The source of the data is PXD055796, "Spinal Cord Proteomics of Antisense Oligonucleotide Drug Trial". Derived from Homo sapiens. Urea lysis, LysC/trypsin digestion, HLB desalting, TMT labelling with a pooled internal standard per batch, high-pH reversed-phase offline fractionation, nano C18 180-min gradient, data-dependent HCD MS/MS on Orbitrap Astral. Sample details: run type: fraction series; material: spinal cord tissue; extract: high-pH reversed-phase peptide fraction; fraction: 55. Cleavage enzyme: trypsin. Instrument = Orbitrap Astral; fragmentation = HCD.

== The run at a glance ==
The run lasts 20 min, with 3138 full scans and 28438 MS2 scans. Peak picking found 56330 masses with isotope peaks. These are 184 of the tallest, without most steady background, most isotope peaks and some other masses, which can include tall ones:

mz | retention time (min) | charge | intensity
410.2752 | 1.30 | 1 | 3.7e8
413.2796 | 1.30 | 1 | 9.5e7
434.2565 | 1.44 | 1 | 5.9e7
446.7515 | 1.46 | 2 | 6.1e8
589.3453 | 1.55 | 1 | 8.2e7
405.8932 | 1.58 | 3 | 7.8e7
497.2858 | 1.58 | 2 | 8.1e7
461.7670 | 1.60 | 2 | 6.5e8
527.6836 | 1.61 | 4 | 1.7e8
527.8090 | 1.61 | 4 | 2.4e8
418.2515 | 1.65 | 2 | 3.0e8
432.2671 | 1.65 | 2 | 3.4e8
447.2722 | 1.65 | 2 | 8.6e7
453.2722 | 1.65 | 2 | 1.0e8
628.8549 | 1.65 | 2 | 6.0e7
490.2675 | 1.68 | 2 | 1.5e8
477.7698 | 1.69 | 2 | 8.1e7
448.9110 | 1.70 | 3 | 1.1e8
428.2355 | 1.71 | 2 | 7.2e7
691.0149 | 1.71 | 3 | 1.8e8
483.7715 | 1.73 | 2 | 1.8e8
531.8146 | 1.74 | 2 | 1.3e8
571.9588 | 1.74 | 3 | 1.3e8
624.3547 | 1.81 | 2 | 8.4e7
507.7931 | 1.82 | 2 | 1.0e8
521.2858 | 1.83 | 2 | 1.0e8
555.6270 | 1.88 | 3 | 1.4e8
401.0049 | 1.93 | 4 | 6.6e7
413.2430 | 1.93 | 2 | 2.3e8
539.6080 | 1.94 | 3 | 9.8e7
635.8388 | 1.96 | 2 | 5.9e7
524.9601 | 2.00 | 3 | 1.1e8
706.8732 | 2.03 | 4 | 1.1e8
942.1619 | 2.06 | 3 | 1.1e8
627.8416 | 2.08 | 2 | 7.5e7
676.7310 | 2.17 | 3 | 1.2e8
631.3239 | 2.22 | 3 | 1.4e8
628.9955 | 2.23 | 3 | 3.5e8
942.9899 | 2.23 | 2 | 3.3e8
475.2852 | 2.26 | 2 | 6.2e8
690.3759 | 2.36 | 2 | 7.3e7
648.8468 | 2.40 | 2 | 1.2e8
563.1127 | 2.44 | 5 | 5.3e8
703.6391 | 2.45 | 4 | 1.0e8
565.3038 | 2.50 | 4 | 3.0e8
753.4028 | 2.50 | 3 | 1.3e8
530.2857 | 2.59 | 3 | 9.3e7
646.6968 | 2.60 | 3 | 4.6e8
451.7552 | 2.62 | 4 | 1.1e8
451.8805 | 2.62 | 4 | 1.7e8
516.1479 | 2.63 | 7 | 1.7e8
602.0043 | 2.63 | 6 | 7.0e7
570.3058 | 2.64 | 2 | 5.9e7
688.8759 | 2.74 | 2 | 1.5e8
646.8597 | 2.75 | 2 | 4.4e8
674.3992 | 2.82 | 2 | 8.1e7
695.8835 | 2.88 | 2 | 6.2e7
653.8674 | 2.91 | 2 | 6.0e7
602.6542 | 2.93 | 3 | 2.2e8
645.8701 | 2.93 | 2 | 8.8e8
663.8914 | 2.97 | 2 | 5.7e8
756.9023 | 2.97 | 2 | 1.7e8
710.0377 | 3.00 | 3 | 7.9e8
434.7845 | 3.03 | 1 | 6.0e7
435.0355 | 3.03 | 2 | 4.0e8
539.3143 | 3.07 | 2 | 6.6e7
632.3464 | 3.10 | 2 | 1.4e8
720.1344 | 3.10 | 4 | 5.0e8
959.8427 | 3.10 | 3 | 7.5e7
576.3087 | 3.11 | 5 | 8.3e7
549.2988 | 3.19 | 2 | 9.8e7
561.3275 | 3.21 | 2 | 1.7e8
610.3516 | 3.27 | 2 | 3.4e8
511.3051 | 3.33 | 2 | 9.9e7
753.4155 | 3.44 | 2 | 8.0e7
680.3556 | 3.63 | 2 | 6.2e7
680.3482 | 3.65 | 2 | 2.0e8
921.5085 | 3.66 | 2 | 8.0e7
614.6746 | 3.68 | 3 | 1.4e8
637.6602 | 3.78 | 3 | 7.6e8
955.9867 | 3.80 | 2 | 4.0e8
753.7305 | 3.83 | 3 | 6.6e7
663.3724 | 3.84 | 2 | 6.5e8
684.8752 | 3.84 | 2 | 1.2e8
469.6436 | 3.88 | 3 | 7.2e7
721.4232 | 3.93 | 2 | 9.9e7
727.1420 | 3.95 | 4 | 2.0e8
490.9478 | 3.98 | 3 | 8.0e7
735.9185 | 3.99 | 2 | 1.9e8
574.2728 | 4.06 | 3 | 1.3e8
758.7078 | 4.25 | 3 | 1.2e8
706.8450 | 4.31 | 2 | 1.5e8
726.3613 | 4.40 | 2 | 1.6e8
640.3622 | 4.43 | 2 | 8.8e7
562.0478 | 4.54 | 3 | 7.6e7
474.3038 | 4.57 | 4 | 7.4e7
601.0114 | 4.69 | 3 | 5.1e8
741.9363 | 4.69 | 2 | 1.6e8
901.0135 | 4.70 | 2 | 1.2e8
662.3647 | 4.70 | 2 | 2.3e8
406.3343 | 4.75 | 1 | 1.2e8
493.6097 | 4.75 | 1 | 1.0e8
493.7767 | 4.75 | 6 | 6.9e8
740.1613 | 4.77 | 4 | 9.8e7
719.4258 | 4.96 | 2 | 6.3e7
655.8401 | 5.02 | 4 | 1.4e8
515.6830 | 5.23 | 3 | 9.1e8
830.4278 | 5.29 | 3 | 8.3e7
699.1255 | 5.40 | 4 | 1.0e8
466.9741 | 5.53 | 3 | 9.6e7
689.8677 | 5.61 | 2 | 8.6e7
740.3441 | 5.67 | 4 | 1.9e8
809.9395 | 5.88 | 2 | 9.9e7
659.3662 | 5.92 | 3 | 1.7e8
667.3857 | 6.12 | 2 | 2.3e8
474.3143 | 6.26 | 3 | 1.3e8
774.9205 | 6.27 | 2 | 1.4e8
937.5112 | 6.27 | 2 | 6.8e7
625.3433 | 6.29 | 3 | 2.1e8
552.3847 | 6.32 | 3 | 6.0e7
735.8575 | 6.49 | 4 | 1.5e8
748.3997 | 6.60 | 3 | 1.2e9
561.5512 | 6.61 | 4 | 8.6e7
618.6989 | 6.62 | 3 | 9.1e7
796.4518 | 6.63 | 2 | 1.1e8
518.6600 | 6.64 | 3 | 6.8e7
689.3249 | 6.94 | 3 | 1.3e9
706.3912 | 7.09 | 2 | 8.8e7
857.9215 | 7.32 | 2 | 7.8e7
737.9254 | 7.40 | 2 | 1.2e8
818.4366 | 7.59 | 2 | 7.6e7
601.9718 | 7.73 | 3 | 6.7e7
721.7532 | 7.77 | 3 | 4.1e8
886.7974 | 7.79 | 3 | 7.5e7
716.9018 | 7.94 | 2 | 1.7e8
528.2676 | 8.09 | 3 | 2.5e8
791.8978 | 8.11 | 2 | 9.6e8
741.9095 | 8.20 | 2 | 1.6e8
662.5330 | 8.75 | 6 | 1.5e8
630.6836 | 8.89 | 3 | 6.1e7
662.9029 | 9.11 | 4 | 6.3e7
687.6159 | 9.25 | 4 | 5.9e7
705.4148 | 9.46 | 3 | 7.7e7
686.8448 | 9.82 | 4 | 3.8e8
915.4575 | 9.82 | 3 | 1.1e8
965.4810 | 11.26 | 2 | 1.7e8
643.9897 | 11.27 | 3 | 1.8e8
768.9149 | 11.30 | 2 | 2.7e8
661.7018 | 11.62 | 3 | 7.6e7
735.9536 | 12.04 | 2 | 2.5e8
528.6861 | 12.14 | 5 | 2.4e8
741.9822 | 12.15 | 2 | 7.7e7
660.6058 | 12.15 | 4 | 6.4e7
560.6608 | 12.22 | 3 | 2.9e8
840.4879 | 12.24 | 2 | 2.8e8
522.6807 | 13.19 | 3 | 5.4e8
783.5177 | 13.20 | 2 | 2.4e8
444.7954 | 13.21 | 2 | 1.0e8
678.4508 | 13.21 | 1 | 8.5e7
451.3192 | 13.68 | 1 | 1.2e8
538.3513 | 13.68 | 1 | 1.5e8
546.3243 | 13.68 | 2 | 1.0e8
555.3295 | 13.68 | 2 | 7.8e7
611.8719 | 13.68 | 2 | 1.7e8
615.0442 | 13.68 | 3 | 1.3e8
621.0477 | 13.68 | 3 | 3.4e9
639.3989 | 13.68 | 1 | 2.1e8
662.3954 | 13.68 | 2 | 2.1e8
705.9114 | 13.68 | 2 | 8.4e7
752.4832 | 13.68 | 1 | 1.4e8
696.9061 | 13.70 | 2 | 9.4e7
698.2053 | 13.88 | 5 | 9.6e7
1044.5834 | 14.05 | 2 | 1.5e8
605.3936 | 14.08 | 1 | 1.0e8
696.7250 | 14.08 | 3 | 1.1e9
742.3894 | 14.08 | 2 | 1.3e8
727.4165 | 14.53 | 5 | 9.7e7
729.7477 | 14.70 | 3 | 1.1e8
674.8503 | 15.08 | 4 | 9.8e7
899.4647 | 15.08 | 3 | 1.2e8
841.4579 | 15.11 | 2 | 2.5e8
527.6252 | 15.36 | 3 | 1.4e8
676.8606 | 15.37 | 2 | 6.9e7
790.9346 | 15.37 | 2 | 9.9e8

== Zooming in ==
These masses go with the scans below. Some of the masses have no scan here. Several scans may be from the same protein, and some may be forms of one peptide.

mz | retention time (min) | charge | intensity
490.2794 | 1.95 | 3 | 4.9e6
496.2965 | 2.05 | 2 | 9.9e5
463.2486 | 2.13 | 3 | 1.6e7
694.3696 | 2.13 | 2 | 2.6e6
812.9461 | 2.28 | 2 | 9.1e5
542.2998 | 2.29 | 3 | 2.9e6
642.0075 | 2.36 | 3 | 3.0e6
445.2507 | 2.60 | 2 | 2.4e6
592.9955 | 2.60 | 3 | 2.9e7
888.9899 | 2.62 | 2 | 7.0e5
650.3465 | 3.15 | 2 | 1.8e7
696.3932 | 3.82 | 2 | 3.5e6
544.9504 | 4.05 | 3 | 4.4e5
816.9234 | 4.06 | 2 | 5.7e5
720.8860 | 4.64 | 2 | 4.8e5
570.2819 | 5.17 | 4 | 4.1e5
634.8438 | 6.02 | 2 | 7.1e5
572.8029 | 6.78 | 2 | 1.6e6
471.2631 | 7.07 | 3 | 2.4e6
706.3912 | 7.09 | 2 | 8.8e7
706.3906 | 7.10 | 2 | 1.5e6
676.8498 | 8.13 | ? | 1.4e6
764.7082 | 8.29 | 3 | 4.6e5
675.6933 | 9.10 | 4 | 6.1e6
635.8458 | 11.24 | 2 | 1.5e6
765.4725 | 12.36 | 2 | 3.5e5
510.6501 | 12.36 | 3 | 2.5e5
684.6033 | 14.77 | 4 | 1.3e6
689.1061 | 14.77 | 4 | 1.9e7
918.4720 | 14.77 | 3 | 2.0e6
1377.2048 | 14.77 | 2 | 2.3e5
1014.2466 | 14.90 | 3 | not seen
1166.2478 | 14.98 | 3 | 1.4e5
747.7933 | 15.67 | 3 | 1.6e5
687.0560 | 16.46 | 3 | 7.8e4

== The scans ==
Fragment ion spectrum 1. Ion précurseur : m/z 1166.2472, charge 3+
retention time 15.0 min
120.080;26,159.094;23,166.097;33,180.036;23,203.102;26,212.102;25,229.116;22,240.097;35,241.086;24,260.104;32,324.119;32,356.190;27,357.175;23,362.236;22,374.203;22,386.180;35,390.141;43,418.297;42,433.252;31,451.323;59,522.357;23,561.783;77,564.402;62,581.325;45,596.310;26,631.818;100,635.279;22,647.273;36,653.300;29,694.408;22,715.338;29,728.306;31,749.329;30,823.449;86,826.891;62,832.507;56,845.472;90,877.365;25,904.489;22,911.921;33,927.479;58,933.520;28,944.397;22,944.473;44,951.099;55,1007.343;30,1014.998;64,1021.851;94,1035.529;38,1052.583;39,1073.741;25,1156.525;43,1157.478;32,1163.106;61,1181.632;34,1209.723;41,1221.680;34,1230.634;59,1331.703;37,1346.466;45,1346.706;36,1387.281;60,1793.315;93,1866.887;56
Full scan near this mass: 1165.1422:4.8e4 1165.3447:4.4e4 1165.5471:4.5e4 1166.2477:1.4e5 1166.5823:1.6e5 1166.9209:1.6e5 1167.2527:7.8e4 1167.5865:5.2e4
Peaks accounted for: 451.323 -> y1 +K[+304.2071], 564.402 -> y2 +L, 1052.583 -> y6, 1346.706 -> y8 +FF, 581.325 -> b2 +[+304.2071]-EF, 694.408 -> b3 +L, 823.449 -> b4 +E, 1035.529 -> b6 +PD, 933.520 -> y5-H2O, 1181.632 -> y7-H2O, 120.080 -> F immonium, 159.094 -> W immonium
Ranked matches:
- [+304.2071]-EFLEPDSWETLDQQQFFTEEELK[+304.2071] (prob. 90%)
From: Nucleobindin-2 (NUCB2, P80303)

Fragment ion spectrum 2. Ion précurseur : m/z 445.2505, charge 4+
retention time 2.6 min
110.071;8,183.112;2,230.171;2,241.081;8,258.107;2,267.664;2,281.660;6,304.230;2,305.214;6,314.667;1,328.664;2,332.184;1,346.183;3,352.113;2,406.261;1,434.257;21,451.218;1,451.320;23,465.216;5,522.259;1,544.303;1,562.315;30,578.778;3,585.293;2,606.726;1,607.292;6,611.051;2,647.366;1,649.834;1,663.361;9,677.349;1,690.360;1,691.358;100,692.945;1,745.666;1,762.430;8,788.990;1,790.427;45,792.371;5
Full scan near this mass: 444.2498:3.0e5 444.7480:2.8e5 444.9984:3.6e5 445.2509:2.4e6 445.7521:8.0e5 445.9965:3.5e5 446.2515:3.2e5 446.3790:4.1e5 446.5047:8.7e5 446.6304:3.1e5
Peaks accounted for: 451.320 -> y1 +K[+304.2071], 434.257 -> b1 +[+304.2071]-E, 677.349 -> b3 +NE, 792.371 -> b4 +D, 465.216 -> b5++ +H, 578.778 -> b7++ +LN, 607.292 -> b8++ +G, 663.361 -> y9-H2O++, 406.261 -> a1, 110.071 -> H immonium, 305.214 -> intact tag
Ranked matches:
- [+304.2071]-ENEDHLNGLK[+304.2071] selected as M+1 (prob. 99%)
From: Laminin subunit alpha-2 (LAMA2, P24043)

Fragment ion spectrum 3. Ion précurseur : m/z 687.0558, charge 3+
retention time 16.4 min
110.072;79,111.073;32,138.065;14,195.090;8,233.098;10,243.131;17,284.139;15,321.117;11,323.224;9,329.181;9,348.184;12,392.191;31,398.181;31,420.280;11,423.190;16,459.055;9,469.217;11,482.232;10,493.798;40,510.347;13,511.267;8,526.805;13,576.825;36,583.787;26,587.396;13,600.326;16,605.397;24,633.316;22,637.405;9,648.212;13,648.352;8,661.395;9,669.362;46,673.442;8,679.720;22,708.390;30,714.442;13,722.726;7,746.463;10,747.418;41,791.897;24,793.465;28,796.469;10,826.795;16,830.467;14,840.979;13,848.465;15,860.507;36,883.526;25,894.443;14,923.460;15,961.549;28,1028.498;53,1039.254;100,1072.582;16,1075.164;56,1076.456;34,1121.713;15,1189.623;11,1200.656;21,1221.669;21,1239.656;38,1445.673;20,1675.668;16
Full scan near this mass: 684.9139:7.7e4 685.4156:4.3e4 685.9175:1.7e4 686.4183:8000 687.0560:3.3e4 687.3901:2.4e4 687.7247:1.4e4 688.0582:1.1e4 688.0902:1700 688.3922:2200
Peaks accounted for: 848.465 -> y8, 961.549 -> y9 +L, 600.326 -> y11++ +HT, 648.352 -> b3 +[+304.2071]-IDD, 747.418 -> b4 +V, 860.507 -> b5 +L, 110.072 -> H immonium
Ranked matches:
- [+304.2071]-IDDVLHTLTGAMSLLR (prob. 90%)
From: Afadin (AFDN, P55196)

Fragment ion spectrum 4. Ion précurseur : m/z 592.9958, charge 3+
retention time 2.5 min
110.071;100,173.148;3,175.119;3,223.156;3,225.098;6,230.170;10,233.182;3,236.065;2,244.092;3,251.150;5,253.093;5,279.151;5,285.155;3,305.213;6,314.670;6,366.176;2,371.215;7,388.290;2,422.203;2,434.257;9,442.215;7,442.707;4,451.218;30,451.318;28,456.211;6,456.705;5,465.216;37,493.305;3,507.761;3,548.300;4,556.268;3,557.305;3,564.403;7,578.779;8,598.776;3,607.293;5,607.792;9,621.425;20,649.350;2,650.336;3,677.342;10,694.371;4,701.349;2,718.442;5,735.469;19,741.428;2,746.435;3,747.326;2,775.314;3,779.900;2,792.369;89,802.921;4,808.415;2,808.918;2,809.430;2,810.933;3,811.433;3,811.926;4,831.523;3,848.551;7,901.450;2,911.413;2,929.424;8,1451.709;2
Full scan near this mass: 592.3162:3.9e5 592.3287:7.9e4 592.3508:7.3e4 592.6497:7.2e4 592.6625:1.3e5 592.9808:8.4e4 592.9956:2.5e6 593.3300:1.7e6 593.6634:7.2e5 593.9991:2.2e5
Peaks accounted for: 451.318 -> y1 +K[+304.2071], 564.403 -> y2 +L, 621.425 -> y3 +G, 735.469 -> y4 +N, 848.551 -> y5 +L, 493.305 -> y6++ +H, 434.257 -> b1 +[+304.2071]-E, 548.300 -> b2 +N, 677.342 -> b3 +E, 792.369 -> b4 +D, 929.424 -> b5 +H, 465.216 -> b5++, 578.779 -> b7++ +LN, 607.293 -> b8++ +G, 718.442 -> y4-NH3, 831.523 -> y5-NH3, 911.413 -> b5-H2O, 456.211 -> b5-H2O++, 456.705 -> b5-NH3++, 598.776 -> b8-NH3++, 649.350 -> a3, 223.156 -> int. HL-CO, 225.098 -> int. DH-CO, 244.092 -> int. NE, 251.150 -> int. HL, 253.093 -> int. DH, 285.155 -> int. LNG, 366.176 -> int. DHL, 110.071 -> H immonium, 305.213 -> intact tag
Ranked matches:
- [+304.2071]-ENEDHLNGLK[+304.2071] (prob. 99%)
From: Laminin subunit alpha-2 (LAMA2, P24043)

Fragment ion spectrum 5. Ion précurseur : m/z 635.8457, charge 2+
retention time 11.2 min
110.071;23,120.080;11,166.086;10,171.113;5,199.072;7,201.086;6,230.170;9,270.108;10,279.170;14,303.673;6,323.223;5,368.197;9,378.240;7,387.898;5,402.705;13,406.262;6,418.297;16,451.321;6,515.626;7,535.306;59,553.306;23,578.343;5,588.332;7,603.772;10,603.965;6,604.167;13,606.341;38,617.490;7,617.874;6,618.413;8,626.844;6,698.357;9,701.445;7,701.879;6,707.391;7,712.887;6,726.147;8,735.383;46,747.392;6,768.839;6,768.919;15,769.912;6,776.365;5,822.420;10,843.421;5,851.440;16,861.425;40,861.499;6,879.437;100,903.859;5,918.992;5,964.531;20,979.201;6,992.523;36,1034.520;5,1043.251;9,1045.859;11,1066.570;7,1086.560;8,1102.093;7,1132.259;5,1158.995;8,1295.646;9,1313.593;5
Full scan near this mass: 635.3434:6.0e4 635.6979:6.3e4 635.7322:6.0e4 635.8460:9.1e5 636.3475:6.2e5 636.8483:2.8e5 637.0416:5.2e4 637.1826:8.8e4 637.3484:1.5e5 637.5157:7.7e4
Peaks accounted for: 166.086 -> y1 +F, 279.170 -> y2 +L, 406.262 -> b1 +[+304.2071]-T, 535.306 -> b2 +E, 606.341 -> b3 +A, 735.383 -> b4 +E, 822.420 -> b5 +S, 879.437 -> b6 +G, 992.523 -> b7 +L, 588.332 -> b3-H2O, 861.425 -> b6-H2O, 578.343 -> a3, 707.391 -> a4, 851.440 -> a6, 964.531 -> a7, 626.844 -> precursor-H2O++, 171.113 -> int. GL, 201.086 -> int. EA, 120.080 -> F immonium
Ranked matches:
- [+304.2071]-TEAESGLLF (prob. 99%)
From: Laminin subunit alpha-2 (LAMA2, P24043)

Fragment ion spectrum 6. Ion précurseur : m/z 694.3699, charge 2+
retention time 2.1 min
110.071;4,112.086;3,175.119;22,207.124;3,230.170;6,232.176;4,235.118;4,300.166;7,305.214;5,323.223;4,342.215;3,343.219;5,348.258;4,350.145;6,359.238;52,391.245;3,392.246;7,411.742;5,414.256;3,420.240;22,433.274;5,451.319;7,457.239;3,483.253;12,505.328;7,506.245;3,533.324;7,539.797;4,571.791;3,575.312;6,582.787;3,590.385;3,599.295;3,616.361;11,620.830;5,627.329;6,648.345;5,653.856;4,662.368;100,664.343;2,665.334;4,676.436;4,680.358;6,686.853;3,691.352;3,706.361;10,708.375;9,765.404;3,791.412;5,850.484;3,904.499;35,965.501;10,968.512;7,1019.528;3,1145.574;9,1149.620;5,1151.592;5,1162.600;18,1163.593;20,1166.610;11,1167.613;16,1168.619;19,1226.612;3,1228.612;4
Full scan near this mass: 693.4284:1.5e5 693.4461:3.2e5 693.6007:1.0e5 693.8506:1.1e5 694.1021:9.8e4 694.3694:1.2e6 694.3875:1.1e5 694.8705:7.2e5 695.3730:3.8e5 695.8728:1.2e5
Peaks accounted for: 175.119 -> y1 +R, 359.238 -> y3 +LA, 708.375 -> y6 +PHD, 420.240 -> b1 +[+304.2071]-D, 533.324 -> b2 +L, 680.358 -> b3 +M[+15.9949], 571.791 -> b7++, 342.215 -> y3-NH3, 457.239 -> y4-NH3, 691.352 -> y6-NH3, 791.412 -> y7-CH4SO, 904.499 -> y8-CH4SO, 616.361 -> b3-CH4SO, 965.501 -> b6-CH4SO, 506.245 -> b6-H2O++, 1149.620 -> b8-CH4SO, 392.246 -> a1, 505.328 -> a2, 662.368 -> precursor-CH4SO++, 350.145 -> int. PHD, 110.071 -> H immonium, 112.086 -> R-NH3 immonium, 305.214 -> intact tag
Ranked matches:
- [+304.2071]-DLM[+15.9949]PHDLAR (prob. 99%)
From: Trifunctional enzyme subunit beta, mitochondrial (HADHB, P55084)

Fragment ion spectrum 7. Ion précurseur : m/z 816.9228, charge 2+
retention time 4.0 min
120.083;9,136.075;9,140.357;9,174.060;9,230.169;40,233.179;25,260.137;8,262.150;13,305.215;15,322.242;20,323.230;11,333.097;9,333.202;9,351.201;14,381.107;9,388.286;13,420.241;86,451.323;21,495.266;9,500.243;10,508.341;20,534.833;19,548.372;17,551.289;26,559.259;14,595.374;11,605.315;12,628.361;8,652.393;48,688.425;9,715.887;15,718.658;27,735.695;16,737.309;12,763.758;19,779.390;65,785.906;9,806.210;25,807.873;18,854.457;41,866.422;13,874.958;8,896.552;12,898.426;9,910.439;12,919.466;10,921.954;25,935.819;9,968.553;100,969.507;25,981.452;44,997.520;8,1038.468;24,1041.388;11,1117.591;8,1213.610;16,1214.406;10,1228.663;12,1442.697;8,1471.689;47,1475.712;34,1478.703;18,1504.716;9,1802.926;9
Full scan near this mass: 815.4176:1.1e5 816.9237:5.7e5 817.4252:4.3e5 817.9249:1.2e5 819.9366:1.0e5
Peaks accounted for: 451.323 -> y1 +K[+304.2071], 508.341 -> y2 +G, 595.374 -> y3 +S, 652.393 -> y4 +G, 854.457 -> y6 +SD, 1213.610 -> y9 +MLD, 420.241 -> b1 +[+304.2071]-D, 551.289 -> b2 +M, 779.390 -> b4 +LD, 866.422 -> b5 +S, 981.452 -> b6 +D, 1038.468 -> b7 +G, 305.215 -> intact tag
Ranked matches:
- [+304.2071]-DMLDSDGSGK[+304.2071] (prob. 99%)
From: Calpain-2 catalytic subunit (CAPN2, P17655)

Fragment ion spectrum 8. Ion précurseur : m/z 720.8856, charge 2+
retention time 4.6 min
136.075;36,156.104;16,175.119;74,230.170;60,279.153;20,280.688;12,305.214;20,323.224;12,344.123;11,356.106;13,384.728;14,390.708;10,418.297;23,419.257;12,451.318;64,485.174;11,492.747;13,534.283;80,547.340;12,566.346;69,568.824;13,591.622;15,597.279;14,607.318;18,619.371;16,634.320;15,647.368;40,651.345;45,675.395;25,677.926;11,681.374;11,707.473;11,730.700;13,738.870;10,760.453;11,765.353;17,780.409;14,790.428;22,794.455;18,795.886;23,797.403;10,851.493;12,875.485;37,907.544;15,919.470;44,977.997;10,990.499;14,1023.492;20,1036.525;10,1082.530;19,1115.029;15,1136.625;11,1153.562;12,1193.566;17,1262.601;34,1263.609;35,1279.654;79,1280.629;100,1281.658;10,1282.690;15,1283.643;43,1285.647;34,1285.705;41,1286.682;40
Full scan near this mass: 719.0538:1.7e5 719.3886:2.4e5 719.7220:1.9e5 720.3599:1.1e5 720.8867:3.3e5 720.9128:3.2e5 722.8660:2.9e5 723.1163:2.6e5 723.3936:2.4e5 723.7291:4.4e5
Peaks accounted for: 175.119 -> y1 +R, 651.345 -> y5, 418.297 -> b1 +[+304.2071]-L, 547.340 -> b2 +E, 675.395 -> b3 +Q, 790.428 -> b4 +D, 919.470 -> b5 +E, 1082.530 -> b6 +Y, 1153.562 -> b7 +A, 634.320 -> y5-NH3, 136.075 -> Y immonium, 305.214 -> intact tag
Ranked matches:
- [+304.2071]-LEQDEYALR (prob. 99%)
From: Trifunctional enzyme subunit beta, mitochondrial (HADHB, P55084)

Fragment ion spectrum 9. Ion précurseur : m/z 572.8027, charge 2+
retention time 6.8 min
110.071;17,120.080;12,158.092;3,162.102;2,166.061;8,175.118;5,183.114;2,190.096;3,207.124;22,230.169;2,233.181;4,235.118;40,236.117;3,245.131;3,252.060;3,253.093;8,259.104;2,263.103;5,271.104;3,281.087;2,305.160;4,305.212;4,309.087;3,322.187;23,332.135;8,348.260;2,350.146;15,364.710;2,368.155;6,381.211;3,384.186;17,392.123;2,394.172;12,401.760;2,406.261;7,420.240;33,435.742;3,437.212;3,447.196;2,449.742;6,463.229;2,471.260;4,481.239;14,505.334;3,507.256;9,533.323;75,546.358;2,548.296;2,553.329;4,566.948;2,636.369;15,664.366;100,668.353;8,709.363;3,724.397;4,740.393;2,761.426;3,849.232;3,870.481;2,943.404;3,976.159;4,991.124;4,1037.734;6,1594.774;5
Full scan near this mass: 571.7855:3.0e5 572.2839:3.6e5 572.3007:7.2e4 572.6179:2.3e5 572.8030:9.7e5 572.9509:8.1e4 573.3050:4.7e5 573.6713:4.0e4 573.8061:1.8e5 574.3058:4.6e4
Peaks accounted for: 384.186 -> y3 +HDL, 481.239 -> y4 +P, 420.240 -> b1 +[+304.2071]-D, 533.323 -> b2 +L, 664.366 -> b3 +M, 761.426 -> b4 +P, 449.742 -> b5++ +H, 507.256 -> b6++ +D, 463.229 -> y4-H2O, 505.334 -> a2, 636.369 -> a3, 207.124 -> int. PH-CO, 235.118 -> int. PH, 245.131 -> int. LM, 253.093 -> int. HD, 350.146 -> int. PHD, 110.071 -> H immonium, 305.212 -> intact tag
Ranked matches:
- [+304.2071]-DLMPHDL (prob. 98%)
From: Trifunctional enzyme subunit beta, mitochondrial (HADHB, P55084) (or a close relative)

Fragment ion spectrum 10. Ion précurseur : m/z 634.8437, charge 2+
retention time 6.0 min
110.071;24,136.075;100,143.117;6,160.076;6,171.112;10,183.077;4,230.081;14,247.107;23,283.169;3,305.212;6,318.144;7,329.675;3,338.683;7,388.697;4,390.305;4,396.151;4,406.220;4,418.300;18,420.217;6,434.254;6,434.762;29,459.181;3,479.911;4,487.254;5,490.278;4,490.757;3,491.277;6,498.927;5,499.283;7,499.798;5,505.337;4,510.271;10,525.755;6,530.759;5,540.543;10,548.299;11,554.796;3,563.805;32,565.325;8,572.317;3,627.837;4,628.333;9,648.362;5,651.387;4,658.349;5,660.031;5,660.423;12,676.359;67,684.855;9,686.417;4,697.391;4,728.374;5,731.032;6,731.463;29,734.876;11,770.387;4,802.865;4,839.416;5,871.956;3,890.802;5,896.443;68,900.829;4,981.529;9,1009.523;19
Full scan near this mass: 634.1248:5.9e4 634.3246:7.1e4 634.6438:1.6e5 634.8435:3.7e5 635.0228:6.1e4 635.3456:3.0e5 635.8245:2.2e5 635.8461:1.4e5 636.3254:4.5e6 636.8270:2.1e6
Peaks accounted for: 434.254 -> b1 +[+304.2071]-E, 491.277 -> b2 +G, 548.299 -> b3 +G, 676.359 -> b4 +Q, 839.416 -> b5 +Y, 896.443 -> b6 +G, 1009.523 -> b7 +L, 658.349 -> b4-H2O, 648.362 -> a4, 981.529 -> a7, 136.075 -> Y immonium, 305.212 -> intact tag
Ranked matches:
- [+304.2071]-EGGQYGLVAA (prob. 99%)
From: Trifunctional enzyme subunit beta, mitochondrial (HADHB, P55084)

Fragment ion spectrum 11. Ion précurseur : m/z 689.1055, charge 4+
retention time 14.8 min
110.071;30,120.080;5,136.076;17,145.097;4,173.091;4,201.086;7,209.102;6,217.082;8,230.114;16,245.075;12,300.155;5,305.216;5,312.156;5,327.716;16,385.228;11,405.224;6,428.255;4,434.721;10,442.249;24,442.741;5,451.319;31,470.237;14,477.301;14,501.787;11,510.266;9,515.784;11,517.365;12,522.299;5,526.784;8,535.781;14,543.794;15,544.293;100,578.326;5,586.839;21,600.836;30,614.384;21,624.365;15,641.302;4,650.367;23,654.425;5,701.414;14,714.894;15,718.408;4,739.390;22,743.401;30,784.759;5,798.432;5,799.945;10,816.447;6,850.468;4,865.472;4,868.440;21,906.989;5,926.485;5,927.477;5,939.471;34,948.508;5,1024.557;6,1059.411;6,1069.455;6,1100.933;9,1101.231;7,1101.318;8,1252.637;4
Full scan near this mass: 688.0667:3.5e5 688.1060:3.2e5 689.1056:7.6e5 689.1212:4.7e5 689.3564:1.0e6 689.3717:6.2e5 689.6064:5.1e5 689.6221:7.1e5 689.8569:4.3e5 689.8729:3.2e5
Peaks accounted for: 451.319 -> y1 +K[+304.2071], 614.384 -> y2 +Y, 701.414 -> y3 +S, 816.447 -> y4 +D, 477.301 -> b2 +[+304.2071]-TA, 624.365 -> b3 +F, 739.390 -> b4 +D, 868.440 -> b5 +E, 939.471 -> b6 +A, 1252.637 -> b9 +IAE, 798.432 -> y4-H2O, 927.477 -> y5-H2O, 120.080 -> F immonium, 136.076 -> Y immonium, 305.216 -> intact tag
Ranked matches:
- [+304.2071]-TAFDEAIAELDTLNEDSYK[+304.2071] (prob. 99%)
From: 14-3-3 protein theta (YWHAQ, P27348)

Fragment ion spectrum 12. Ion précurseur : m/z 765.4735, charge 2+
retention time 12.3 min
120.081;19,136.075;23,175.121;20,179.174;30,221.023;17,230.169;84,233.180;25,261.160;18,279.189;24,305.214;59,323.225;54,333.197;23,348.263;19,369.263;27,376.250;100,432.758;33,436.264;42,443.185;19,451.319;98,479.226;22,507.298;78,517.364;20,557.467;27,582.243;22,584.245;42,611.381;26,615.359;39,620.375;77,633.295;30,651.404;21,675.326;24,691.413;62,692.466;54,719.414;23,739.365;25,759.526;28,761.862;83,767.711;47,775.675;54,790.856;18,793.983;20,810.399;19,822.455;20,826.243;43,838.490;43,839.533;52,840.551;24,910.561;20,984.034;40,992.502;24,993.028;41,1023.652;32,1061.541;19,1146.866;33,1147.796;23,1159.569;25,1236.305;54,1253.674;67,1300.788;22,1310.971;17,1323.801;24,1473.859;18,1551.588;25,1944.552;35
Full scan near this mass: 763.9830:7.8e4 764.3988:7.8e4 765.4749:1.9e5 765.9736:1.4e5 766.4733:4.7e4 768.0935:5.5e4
Peaks accounted for: 451.319 -> y1 +K[+304.2071], 692.466 -> y3 +LQ, 839.533 -> y4 +F, 910.561 -> y5 +A, 1023.652 -> y6 +L, 376.250 -> b1 +[+304.2071]-A, 507.298 -> b2 +M, 620.375 -> b3 +L, 691.413 -> b4 +A, 838.490 -> b5 +F, 348.263 -> a1, 120.081 -> F immonium, 305.214 -> intact tag
Ranked matches:
- [+304.2071]-AMLAFLQK[+304.2071] (prob. 99%)
From: Platelet-activating factor acetylhydrolase 2, cytoplasmic (PAFAH2, Q99487)

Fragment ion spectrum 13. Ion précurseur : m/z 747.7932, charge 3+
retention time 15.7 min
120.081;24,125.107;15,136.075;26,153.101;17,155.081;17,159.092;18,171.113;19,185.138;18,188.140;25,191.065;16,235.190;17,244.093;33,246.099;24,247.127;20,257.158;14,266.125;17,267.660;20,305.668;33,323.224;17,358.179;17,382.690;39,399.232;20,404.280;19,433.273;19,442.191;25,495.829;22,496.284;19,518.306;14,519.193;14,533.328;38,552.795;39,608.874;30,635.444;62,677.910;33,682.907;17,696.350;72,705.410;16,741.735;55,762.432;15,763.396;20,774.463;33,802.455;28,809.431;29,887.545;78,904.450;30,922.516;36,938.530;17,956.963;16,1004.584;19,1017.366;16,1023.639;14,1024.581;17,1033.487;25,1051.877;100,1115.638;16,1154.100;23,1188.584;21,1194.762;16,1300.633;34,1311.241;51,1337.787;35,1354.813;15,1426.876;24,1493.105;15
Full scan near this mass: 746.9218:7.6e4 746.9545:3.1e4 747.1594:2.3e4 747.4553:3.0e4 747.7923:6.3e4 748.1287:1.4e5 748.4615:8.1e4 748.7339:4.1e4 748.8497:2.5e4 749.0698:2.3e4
Peaks accounted for: no assignments
Ranked matches: no reliable match

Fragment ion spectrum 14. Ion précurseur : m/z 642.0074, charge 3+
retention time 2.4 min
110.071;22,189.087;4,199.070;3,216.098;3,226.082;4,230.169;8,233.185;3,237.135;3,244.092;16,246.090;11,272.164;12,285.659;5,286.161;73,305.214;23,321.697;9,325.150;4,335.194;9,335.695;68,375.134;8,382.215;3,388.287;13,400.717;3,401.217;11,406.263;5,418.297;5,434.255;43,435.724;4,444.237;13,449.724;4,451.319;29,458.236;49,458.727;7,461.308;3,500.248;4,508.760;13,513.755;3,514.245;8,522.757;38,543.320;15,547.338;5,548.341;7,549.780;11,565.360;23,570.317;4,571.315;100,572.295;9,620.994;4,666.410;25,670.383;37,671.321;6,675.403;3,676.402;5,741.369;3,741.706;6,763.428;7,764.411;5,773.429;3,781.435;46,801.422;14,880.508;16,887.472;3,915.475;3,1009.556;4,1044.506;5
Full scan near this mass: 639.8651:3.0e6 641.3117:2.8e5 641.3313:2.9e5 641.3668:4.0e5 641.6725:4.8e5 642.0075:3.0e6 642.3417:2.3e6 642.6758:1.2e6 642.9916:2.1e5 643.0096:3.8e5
Peaks accounted for: 451.319 -> y1 +K[+304.2071], 565.360 -> y2 +N, 666.410 -> y3 +T, 781.435 -> y4 +D, 880.508 -> y5 +V, 434.255 -> b1 +[+304.2071]-E, 571.315 -> b2 +H, 286.161 -> b2++, 670.383 -> b3 +V, 335.695 -> b3++, 801.422 -> b4 +M, 401.217 -> b4++, 458.236 -> b5++ +N, 1044.506 -> b6 +E, 522.757 -> b6++, 572.295 -> b7++ +V, 548.341 -> y2-NH3, 763.428 -> y4-H2O, 764.411 -> y4-NH3, 382.215 -> y4-H2O++, 449.724 -> b5-NH3++, 513.755 -> b6-H2O++, 514.245 -> b6-NH3++, 671.321 -> b9-H2O++, 406.263 -> a1, 543.320 -> a2, 773.429 -> a4, 216.098 -> int. TN, 226.082 -> int. NE-H2O, 237.135 -> int. HV, 244.092 -> int. NE, 246.090 -> int. MN, 375.134 -> int. MNE, 110.071 -> H immonium, 305.214 -> intact tag
Ranked matches:
- [+304.2071]-EHVMNEVDTNK[+304.2071] (prob. 99%)
From: Nucleobindin-2 (NUCB2, P80303)

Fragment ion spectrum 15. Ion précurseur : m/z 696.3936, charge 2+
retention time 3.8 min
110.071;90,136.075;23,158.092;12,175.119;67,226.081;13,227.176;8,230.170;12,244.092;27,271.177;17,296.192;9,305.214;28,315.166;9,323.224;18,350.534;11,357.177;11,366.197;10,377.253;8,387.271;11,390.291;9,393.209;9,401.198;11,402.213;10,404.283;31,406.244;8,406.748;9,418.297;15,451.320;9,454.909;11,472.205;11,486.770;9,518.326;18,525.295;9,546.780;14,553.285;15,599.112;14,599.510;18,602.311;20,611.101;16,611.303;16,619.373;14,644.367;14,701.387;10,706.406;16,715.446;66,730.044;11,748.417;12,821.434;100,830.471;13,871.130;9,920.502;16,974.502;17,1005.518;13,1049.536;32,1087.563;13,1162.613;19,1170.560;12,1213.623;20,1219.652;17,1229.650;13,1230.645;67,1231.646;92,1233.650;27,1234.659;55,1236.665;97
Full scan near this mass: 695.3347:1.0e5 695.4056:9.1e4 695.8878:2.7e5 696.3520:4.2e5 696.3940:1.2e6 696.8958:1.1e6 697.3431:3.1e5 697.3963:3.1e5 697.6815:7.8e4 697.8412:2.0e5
Peaks accounted for: 175.119 -> y1 +R, 387.271 -> y3 +VL, 644.367 -> y5 +QE, 418.297 -> b1 +[+304.2071]-L, 619.373 -> b3 +SN, 748.417 -> b4 +E, 1005.518 -> b6 +QE, 158.092 -> y1-NH3, 271.177 -> y2-NH3, 1087.563 -> b7-NH3, 305.214 -> intact tag
Ranked matches:
- [+304.2071]-LSNEQEVLR (prob. 90%)
From: Transmembrane protein 143 (TMEM143, Q96AN5)

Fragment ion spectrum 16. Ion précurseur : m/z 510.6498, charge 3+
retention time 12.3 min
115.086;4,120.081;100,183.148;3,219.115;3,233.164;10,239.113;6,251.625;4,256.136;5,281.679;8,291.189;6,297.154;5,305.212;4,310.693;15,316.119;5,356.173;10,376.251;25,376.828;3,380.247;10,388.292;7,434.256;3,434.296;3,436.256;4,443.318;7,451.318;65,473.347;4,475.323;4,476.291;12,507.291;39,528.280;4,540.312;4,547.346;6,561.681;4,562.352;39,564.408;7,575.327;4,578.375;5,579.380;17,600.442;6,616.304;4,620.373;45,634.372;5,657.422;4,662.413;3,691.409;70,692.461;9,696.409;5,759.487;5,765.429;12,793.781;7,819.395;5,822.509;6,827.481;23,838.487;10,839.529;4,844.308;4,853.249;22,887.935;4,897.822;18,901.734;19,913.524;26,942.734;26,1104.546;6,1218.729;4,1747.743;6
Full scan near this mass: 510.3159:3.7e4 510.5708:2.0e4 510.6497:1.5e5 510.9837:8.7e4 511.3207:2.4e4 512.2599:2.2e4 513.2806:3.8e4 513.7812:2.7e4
The same neutral mass as scan 12, in a different charge state and at about the same time. The peaks in common include scan 12's b1, b2, b3, b4, b5, y1, y3 and y4.
Peaks accounted for: 451.318 -> y1 +K[+304.2071], 579.380 -> y2 +Q, 692.461 -> y3 +L, 839.529 -> y4 +F, 376.251 -> b1 +[+304.2071]-A, 507.291 -> b2 +M, 620.373 -> b3 +L, 691.409 -> b4 +A, 838.487 -> b5 +F, 434.296 -> y1-NH3, 562.352 -> y2-NH3, 281.679 -> y2-NH3++, 822.509 -> y4-NH3, 120.081 -> F immonium, 305.212 -> intact tag
Ranked matches:
- [+304.2071]-AMLAFLQK[+304.2071] (prob. 99%)
From: Platelet-activating factor acetylhydrolase 2, cytoplasmic (PAFAH2, Q99487)

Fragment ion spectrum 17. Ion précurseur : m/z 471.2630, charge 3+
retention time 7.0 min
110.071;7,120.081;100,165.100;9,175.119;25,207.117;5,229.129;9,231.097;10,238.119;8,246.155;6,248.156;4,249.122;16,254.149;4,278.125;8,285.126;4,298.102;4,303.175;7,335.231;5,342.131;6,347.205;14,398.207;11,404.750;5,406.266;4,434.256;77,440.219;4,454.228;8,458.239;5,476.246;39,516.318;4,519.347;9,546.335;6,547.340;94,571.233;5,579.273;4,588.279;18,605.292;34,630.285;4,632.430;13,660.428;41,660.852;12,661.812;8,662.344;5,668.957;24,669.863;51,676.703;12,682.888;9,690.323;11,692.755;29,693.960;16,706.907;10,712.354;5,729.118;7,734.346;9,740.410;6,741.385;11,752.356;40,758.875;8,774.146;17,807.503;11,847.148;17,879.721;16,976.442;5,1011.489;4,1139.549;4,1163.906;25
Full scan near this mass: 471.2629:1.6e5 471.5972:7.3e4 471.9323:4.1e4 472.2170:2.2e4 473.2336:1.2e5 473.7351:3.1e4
Peaks accounted for: 175.119 -> y1 +R, 246.155 -> y2 +A, 347.205 -> y3 +T, 476.246 -> y4 +E, 605.292 -> y5 +E, 752.356 -> y6 +F, 434.256 -> b1 +[+304.2071]-E, 547.340 -> b2 +L, 660.428 -> b3 +I, 807.503 -> b4 +F, 229.129 -> y2-NH3, 165.100 -> y3-H2O++, 458.239 -> y4-H2O, 734.346 -> y6-H2O, 406.266 -> a1, 519.347 -> a2, 632.430 -> a3, 231.097 -> int. ET, 120.081 -> F immonium
Ranked matches:
- [+304.2071]-ELIFEETAR (prob. 99%)
From: Mitogen-activated protein kinase 1 (MAPK1, P28482)

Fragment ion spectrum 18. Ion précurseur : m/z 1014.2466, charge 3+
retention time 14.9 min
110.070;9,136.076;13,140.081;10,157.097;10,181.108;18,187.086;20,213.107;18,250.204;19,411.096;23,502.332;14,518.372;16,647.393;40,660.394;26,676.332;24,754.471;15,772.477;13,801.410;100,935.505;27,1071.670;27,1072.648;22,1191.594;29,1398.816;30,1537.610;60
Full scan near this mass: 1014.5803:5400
Peaks accounted for: 502.332 -> y4, 660.394 -> y6 +SA, 1071.670 -> y10, 1398.816 -> y13 +VEV, 647.393 -> b6++, 935.505 -> b11++
Ranked matches:
- [+304.2071]-K[+304.2071]PVVC[+57.0215]TC[+57.0215]STVEVQAVLSALLTR selected as M+1 (prob. 90%)
From: Phosphofurin acidic cluster sorting protein 1 (PACS1, Q6VY07)

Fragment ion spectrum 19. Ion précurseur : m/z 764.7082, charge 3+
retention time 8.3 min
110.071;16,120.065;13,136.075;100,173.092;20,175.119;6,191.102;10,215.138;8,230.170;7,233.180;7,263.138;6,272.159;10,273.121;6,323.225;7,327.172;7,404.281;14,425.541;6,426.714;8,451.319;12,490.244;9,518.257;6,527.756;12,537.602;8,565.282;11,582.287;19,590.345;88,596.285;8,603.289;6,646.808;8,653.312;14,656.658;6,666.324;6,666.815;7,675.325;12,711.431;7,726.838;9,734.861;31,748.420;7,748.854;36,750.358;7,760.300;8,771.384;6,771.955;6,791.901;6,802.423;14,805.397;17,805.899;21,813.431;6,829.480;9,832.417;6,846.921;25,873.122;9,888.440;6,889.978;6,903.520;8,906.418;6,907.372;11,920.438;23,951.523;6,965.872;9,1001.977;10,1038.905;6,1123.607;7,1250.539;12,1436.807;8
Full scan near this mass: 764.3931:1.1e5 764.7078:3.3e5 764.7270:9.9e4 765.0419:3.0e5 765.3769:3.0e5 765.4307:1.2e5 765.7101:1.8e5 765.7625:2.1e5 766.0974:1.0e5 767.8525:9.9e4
Peaks accounted for: 120.065 -> y1 +T, 191.102 -> y2 +A, 404.281 -> b1 +[+304.2071]-V, 590.345 -> b3 +AD, 802.423 -> b5 +PD, 527.756 -> b7++ +HD, 596.285 -> b8++ +H, 646.808 -> b9++ +T, 675.325 -> b10++ +G, 748.854 -> b11++ +F, 805.397 -> b12++ +L, 920.438 -> b14++ +TE, 1001.977 -> b15++ +Y, 173.092 -> y2-H2O, 272.159 -> y3-H2O, 666.324 -> b10-H2O++, 846.921 -> b13-H2O++, 215.138 -> int. LT, 263.138 -> int. YV, 110.071 -> H immonium, 136.075 -> Y immonium, 805.899 -> b12++ isotope
Ranked matches:
- [+304.2071]-VADPDHDHTGFLTEYVAT (prob. 99%)
From: Mitogen-activated protein kinase 1 (MAPK1, P28482)

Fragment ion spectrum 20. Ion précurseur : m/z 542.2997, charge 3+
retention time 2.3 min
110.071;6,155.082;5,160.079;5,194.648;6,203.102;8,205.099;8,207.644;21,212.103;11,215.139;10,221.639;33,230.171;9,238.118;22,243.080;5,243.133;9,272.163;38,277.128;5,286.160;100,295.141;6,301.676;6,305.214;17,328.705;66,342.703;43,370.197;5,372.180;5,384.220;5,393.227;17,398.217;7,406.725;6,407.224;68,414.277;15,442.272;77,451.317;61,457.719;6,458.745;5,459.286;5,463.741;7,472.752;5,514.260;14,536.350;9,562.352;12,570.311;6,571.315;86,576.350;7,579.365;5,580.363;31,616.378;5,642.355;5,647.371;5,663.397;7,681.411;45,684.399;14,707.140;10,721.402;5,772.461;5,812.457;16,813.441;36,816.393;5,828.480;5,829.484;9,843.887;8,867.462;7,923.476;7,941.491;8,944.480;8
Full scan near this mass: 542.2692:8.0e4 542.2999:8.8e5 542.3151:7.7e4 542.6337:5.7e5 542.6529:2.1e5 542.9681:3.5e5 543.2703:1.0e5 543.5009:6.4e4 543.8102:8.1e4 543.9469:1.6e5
Peaks accounted for: 451.317 -> y1 +K[+304.2071], 580.363 -> y2 +E, 681.411 -> y3 +T, 812.457 -> y4 +M, 406.725 -> y4++, 941.491 -> y5 +E, 442.272 -> b1 +[+304.2071]-H, 221.639 -> b1++, 571.315 -> b2 +E, 286.160 -> b2++, 684.399 -> b3 +I, 342.703 -> b3++, 813.441 -> b4 +E, 407.224 -> b4++, 944.480 -> b5 +M, 562.352 -> y2-H2O, 663.397 -> y3-H2O, 923.476 -> y5-H2O, 398.217 -> b4-H2O++, 463.741 -> b5-H2O++, 514.260 -> b6-H2O++, 414.277 -> a1, 215.139 -> int. EI-CO, 243.133 -> int. EI, 110.071 -> H immonium, 305.214 -> intact tag
Ranked matches:
- [+304.2071]-HEIEMTEK[+304.2071] (prob. 99%)
From: Laminin subunit alpha-2 (LAMA2, P24043)

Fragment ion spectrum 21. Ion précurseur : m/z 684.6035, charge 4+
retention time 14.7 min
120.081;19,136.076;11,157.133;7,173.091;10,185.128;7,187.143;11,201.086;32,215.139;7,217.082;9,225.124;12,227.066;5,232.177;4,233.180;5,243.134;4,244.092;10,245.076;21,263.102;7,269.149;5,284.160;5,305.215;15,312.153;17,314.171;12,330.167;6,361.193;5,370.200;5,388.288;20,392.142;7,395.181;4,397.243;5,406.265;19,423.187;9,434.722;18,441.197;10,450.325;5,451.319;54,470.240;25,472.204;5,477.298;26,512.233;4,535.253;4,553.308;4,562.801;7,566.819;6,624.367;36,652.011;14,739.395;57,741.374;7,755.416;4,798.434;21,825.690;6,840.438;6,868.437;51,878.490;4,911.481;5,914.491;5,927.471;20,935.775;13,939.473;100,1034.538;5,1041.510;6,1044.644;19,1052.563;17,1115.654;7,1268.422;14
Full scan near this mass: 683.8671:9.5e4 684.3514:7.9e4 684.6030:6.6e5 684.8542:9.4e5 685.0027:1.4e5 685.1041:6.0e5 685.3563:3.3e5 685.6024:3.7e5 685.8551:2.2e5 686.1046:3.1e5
Peaks accounted for: 451.319 -> y1 +K[+304.2071], 798.434 -> y4 +DS[-18.0106]Y, 927.471 -> y5 +E, 1041.510 -> y6 +N, 406.265 -> b1 +[+304.2071]-T, 477.298 -> b2 +A, 624.367 -> b3 +F, 739.395 -> b4 +D, 868.437 -> b5 +E, 939.473 -> b6 +A, 1052.563 -> b7 +I, 1034.538 -> b7-H2O, 840.438 -> a5, 911.481 -> a6, 157.133 -> int. AI-CO, 173.091 -> int. EA-CO, 185.128 -> int. AI, 187.143 -> int. TL-CO, 201.086 -> int. EA, 215.139 -> int. TL, 217.082 -> int. DT, 225.124 -> int. EL-H2O, 227.066 -> int. DE-H2O, 243.134 -> int. EL, 244.092 -> int. NE, 245.076 -> int. DE, 263.102 -> int. FD, 312.153 -> int. LDT-H2O, 314.171 -> int. EAI, 330.167 -> int. LDT, 392.142 -> int. FDE, 472.204 -> int. LNED, 120.081 -> F immonium, 136.076 -> Y immonium, 305.215 -> intact tag
Ranked matches:
- [+304.2071]-TAFDEAIAELDTLNEDS[-18.0106]YK[+304.2071] (prob. 45%)
- [+304.2071]-TAFDEAIAELDTLNED[-18.0106]SYK[+304.2071] (prob. 40%)
- something else (prob. 15%)
From: 14-3-3 protein theta (YWHAQ, P27348)

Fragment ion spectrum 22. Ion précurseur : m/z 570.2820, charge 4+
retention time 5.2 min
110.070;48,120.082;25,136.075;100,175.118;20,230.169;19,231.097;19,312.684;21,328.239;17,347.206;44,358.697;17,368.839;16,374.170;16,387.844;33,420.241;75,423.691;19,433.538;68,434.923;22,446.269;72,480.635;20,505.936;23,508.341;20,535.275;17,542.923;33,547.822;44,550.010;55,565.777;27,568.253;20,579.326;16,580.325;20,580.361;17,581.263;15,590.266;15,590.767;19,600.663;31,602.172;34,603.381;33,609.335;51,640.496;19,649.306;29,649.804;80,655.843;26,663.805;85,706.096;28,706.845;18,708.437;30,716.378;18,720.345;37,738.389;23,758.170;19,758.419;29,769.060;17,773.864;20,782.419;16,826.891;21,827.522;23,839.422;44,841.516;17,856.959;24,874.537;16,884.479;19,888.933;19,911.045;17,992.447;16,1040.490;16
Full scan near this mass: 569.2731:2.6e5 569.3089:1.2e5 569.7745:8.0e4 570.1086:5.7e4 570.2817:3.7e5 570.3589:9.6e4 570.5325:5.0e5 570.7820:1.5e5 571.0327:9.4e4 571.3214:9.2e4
Peaks accounted for: 175.118 -> y1 +R, 347.206 -> y3 +AT, 446.269 -> y4 +V, 609.335 -> y5 +Y, 738.389 -> y6 +E, 839.422 -> y7 +T, 420.241 -> b1 +[+304.2071]-D, 590.266 -> b8++, 663.805 -> b9++ +F, 720.345 -> b10++ +L, 581.263 -> b8-H2O++, 565.777 -> precursor-H2O++++, 110.070 -> H immonium, 120.082 -> F immonium, 136.075 -> Y immonium, 590.767 -> b8++ isotope
Ranked matches:
- [+304.2071]-DPDHDHTGFLTEYVATR (prob. 99%)
From: Mitogen-activated protein kinase 1 (MAPK1, P28482)

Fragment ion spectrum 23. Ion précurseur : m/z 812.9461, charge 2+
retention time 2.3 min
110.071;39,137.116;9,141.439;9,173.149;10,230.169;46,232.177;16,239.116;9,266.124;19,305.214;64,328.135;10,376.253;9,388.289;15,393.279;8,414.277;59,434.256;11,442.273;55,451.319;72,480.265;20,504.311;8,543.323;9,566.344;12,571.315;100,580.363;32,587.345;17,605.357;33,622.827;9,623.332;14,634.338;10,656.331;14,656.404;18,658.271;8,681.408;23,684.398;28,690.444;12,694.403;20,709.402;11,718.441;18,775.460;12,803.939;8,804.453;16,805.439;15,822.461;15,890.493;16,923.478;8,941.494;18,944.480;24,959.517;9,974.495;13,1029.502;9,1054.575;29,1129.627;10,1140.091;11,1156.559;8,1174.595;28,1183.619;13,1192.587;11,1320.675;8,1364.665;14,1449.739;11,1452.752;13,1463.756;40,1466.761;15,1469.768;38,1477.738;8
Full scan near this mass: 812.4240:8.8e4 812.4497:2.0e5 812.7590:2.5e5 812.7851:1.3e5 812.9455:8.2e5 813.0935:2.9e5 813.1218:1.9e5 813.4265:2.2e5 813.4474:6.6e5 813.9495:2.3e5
The same neutral mass as scan 20, at another charge and at about the same time. Recurring here: that scan's b1, b2, b3, b5, y1, y2, y3 and y5.
Peaks accounted for: 451.319 -> y1 +K[+304.2071], 580.363 -> y2 +E, 681.408 -> y3 +T, 941.494 -> y5 +EM, 1054.575 -> y6 +I, 1183.619 -> y7 +E, 442.273 -> b1 +[+304.2071]-H, 571.315 -> b2 +E, 684.398 -> b3 +I, 944.480 -> b5 +EM, 923.478 -> y5-H2O, 1156.559 -> b7-H2O, 414.277 -> a1, 543.323 -> a2, 656.404 -> a3, 803.939 -> precursor-H2O++, 110.071 -> H immonium, 305.214 -> intact tag
Ranked matches:
- [+304.2071]-HEIEMTEK[+304.2071] (prob. 99%)
From: Laminin subunit alpha-2 (LAMA2, P24043)

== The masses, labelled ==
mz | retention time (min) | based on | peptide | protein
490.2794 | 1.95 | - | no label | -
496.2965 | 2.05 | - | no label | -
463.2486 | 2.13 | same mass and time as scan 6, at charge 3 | [+304.2071]-DLM[+15.9949]PHDLAR | HADHB
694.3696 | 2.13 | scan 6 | [+304.2071]-DLM[+15.9949]PHDLAR | HADHB
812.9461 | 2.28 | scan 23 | [+304.2071]-HEIEMTEK[+304.2071] | LAMA2
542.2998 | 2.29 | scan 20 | [+304.2071]-HEIEMTEK[+304.2071] | LAMA2
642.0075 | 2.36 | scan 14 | [+304.2071]-EHVMNEVDTNK[+304.2071] | NUCB2
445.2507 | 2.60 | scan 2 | [+304.2071]-ENEDHLNGLK[+304.2071] selected as M+1 | LAMA2
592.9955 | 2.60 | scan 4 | [+304.2071]-ENEDHLNGLK[+304.2071] | LAMA2
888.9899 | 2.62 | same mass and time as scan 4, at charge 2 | [+304.2071]-ENEDHLNGLK[+304.2071] | LAMA2
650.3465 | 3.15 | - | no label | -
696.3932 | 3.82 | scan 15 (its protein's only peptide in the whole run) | [+304.2071]-LSNEQEVLR | TMEM143 (rests on one peptide)
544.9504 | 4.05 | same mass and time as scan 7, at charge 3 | [+304.2071]-DMLDSDGSGK[+304.2071] | CAPN2
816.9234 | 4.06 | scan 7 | [+304.2071]-DMLDSDGSGK[+304.2071] | CAPN2
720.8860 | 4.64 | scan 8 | [+304.2071]-LEQDEYALR | HADHB
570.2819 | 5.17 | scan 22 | [+304.2071]-DPDHDHTGFLTEYVATR | MAPK1
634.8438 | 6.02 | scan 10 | [+304.2071]-EGGQYGLVAA | HADHB
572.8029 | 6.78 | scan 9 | [+304.2071]-DLMPHDL | HADHB (or a close relative)
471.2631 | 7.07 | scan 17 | [+304.2071]-ELIFEETAR | MAPK1
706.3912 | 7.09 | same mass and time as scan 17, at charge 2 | [+304.2071]-ELIFEETAR | MAPK1
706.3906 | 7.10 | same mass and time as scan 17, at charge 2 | [+304.2071]-ELIFEETAR | MAPK1
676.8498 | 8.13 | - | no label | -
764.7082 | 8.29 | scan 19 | [+304.2071]-VADPDHDHTGFLTEYVAT | MAPK1
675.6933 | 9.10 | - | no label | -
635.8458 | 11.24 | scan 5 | [+304.2071]-TEAESGLLF | LAMA2
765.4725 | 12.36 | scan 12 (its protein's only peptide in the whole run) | [+304.2071]-AMLAFLQK[+304.2071] | PAFAH2 (rests on one peptide)
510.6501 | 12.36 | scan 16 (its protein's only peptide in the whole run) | [+304.2071]-AMLAFLQK[+304.2071] | PAFAH2 (rests on one peptide)
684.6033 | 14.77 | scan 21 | [+304.2071]-TAFDEAIAELDTLNEDS[-18.0106]YK[+304.2071] (site uncertain) | YWHAQ
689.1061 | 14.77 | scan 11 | [+304.2071]-TAFDEAIAELDTLNEDSYK[+304.2071] | YWHAQ
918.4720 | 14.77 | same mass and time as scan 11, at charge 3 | [+304.2071]-TAFDEAIAELDTLNEDSYK[+304.2071] | YWHAQ
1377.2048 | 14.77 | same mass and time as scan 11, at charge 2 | [+304.2071]-TAFDEAIAELDTLNEDSYK[+304.2071] | YWHAQ
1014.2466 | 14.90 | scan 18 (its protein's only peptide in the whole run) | [+304.2071]-K[+304.2071]PVVC[+57.0215]TC[+57.0215]STVEVQAVLSALLTR selected as M+1 | PACS1 (rests on one peptide)
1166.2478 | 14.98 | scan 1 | [+304.2071]-EFLEPDSWETLDQQQFFTEEELK[+304.2071] | NUCB2
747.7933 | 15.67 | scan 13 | no label | -
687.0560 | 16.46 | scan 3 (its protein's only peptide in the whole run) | [+304.2071]-IDDVLHTLTGAMSLLR | AFDN (rests on one peptide)

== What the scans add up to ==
- Scans 1 and 14: 2 peptides of Nucleobindin-2 (NUCB2, P80303). These scans cover residues 299-309 and 326-348 of its 420 residues.
- Scans 2, 4, 5, 20 and 23: 3 peptides of Laminin subunit alpha-2 (LAMA2, P24043). These scans cover residues 1302-1309, 1990-1999 and 2795-2803 of its 3122 residues.
- Scans 6, 8, 9 and 10: 4 peptides of Trifunctional enzyme subunit beta, mitochondrial (HADHB, P55084). These scans cover residues 73-81, 239-247 and 448-457 of its 474 residues. 1 of the peptides could also come from a close relative.
- Scans 17, 19 and 22: 3 peptides of Mitogen-activated protein kinase 1 (MAPK1, P28482). These scans cover residues 173-191 and 345-353 of its 360 residues.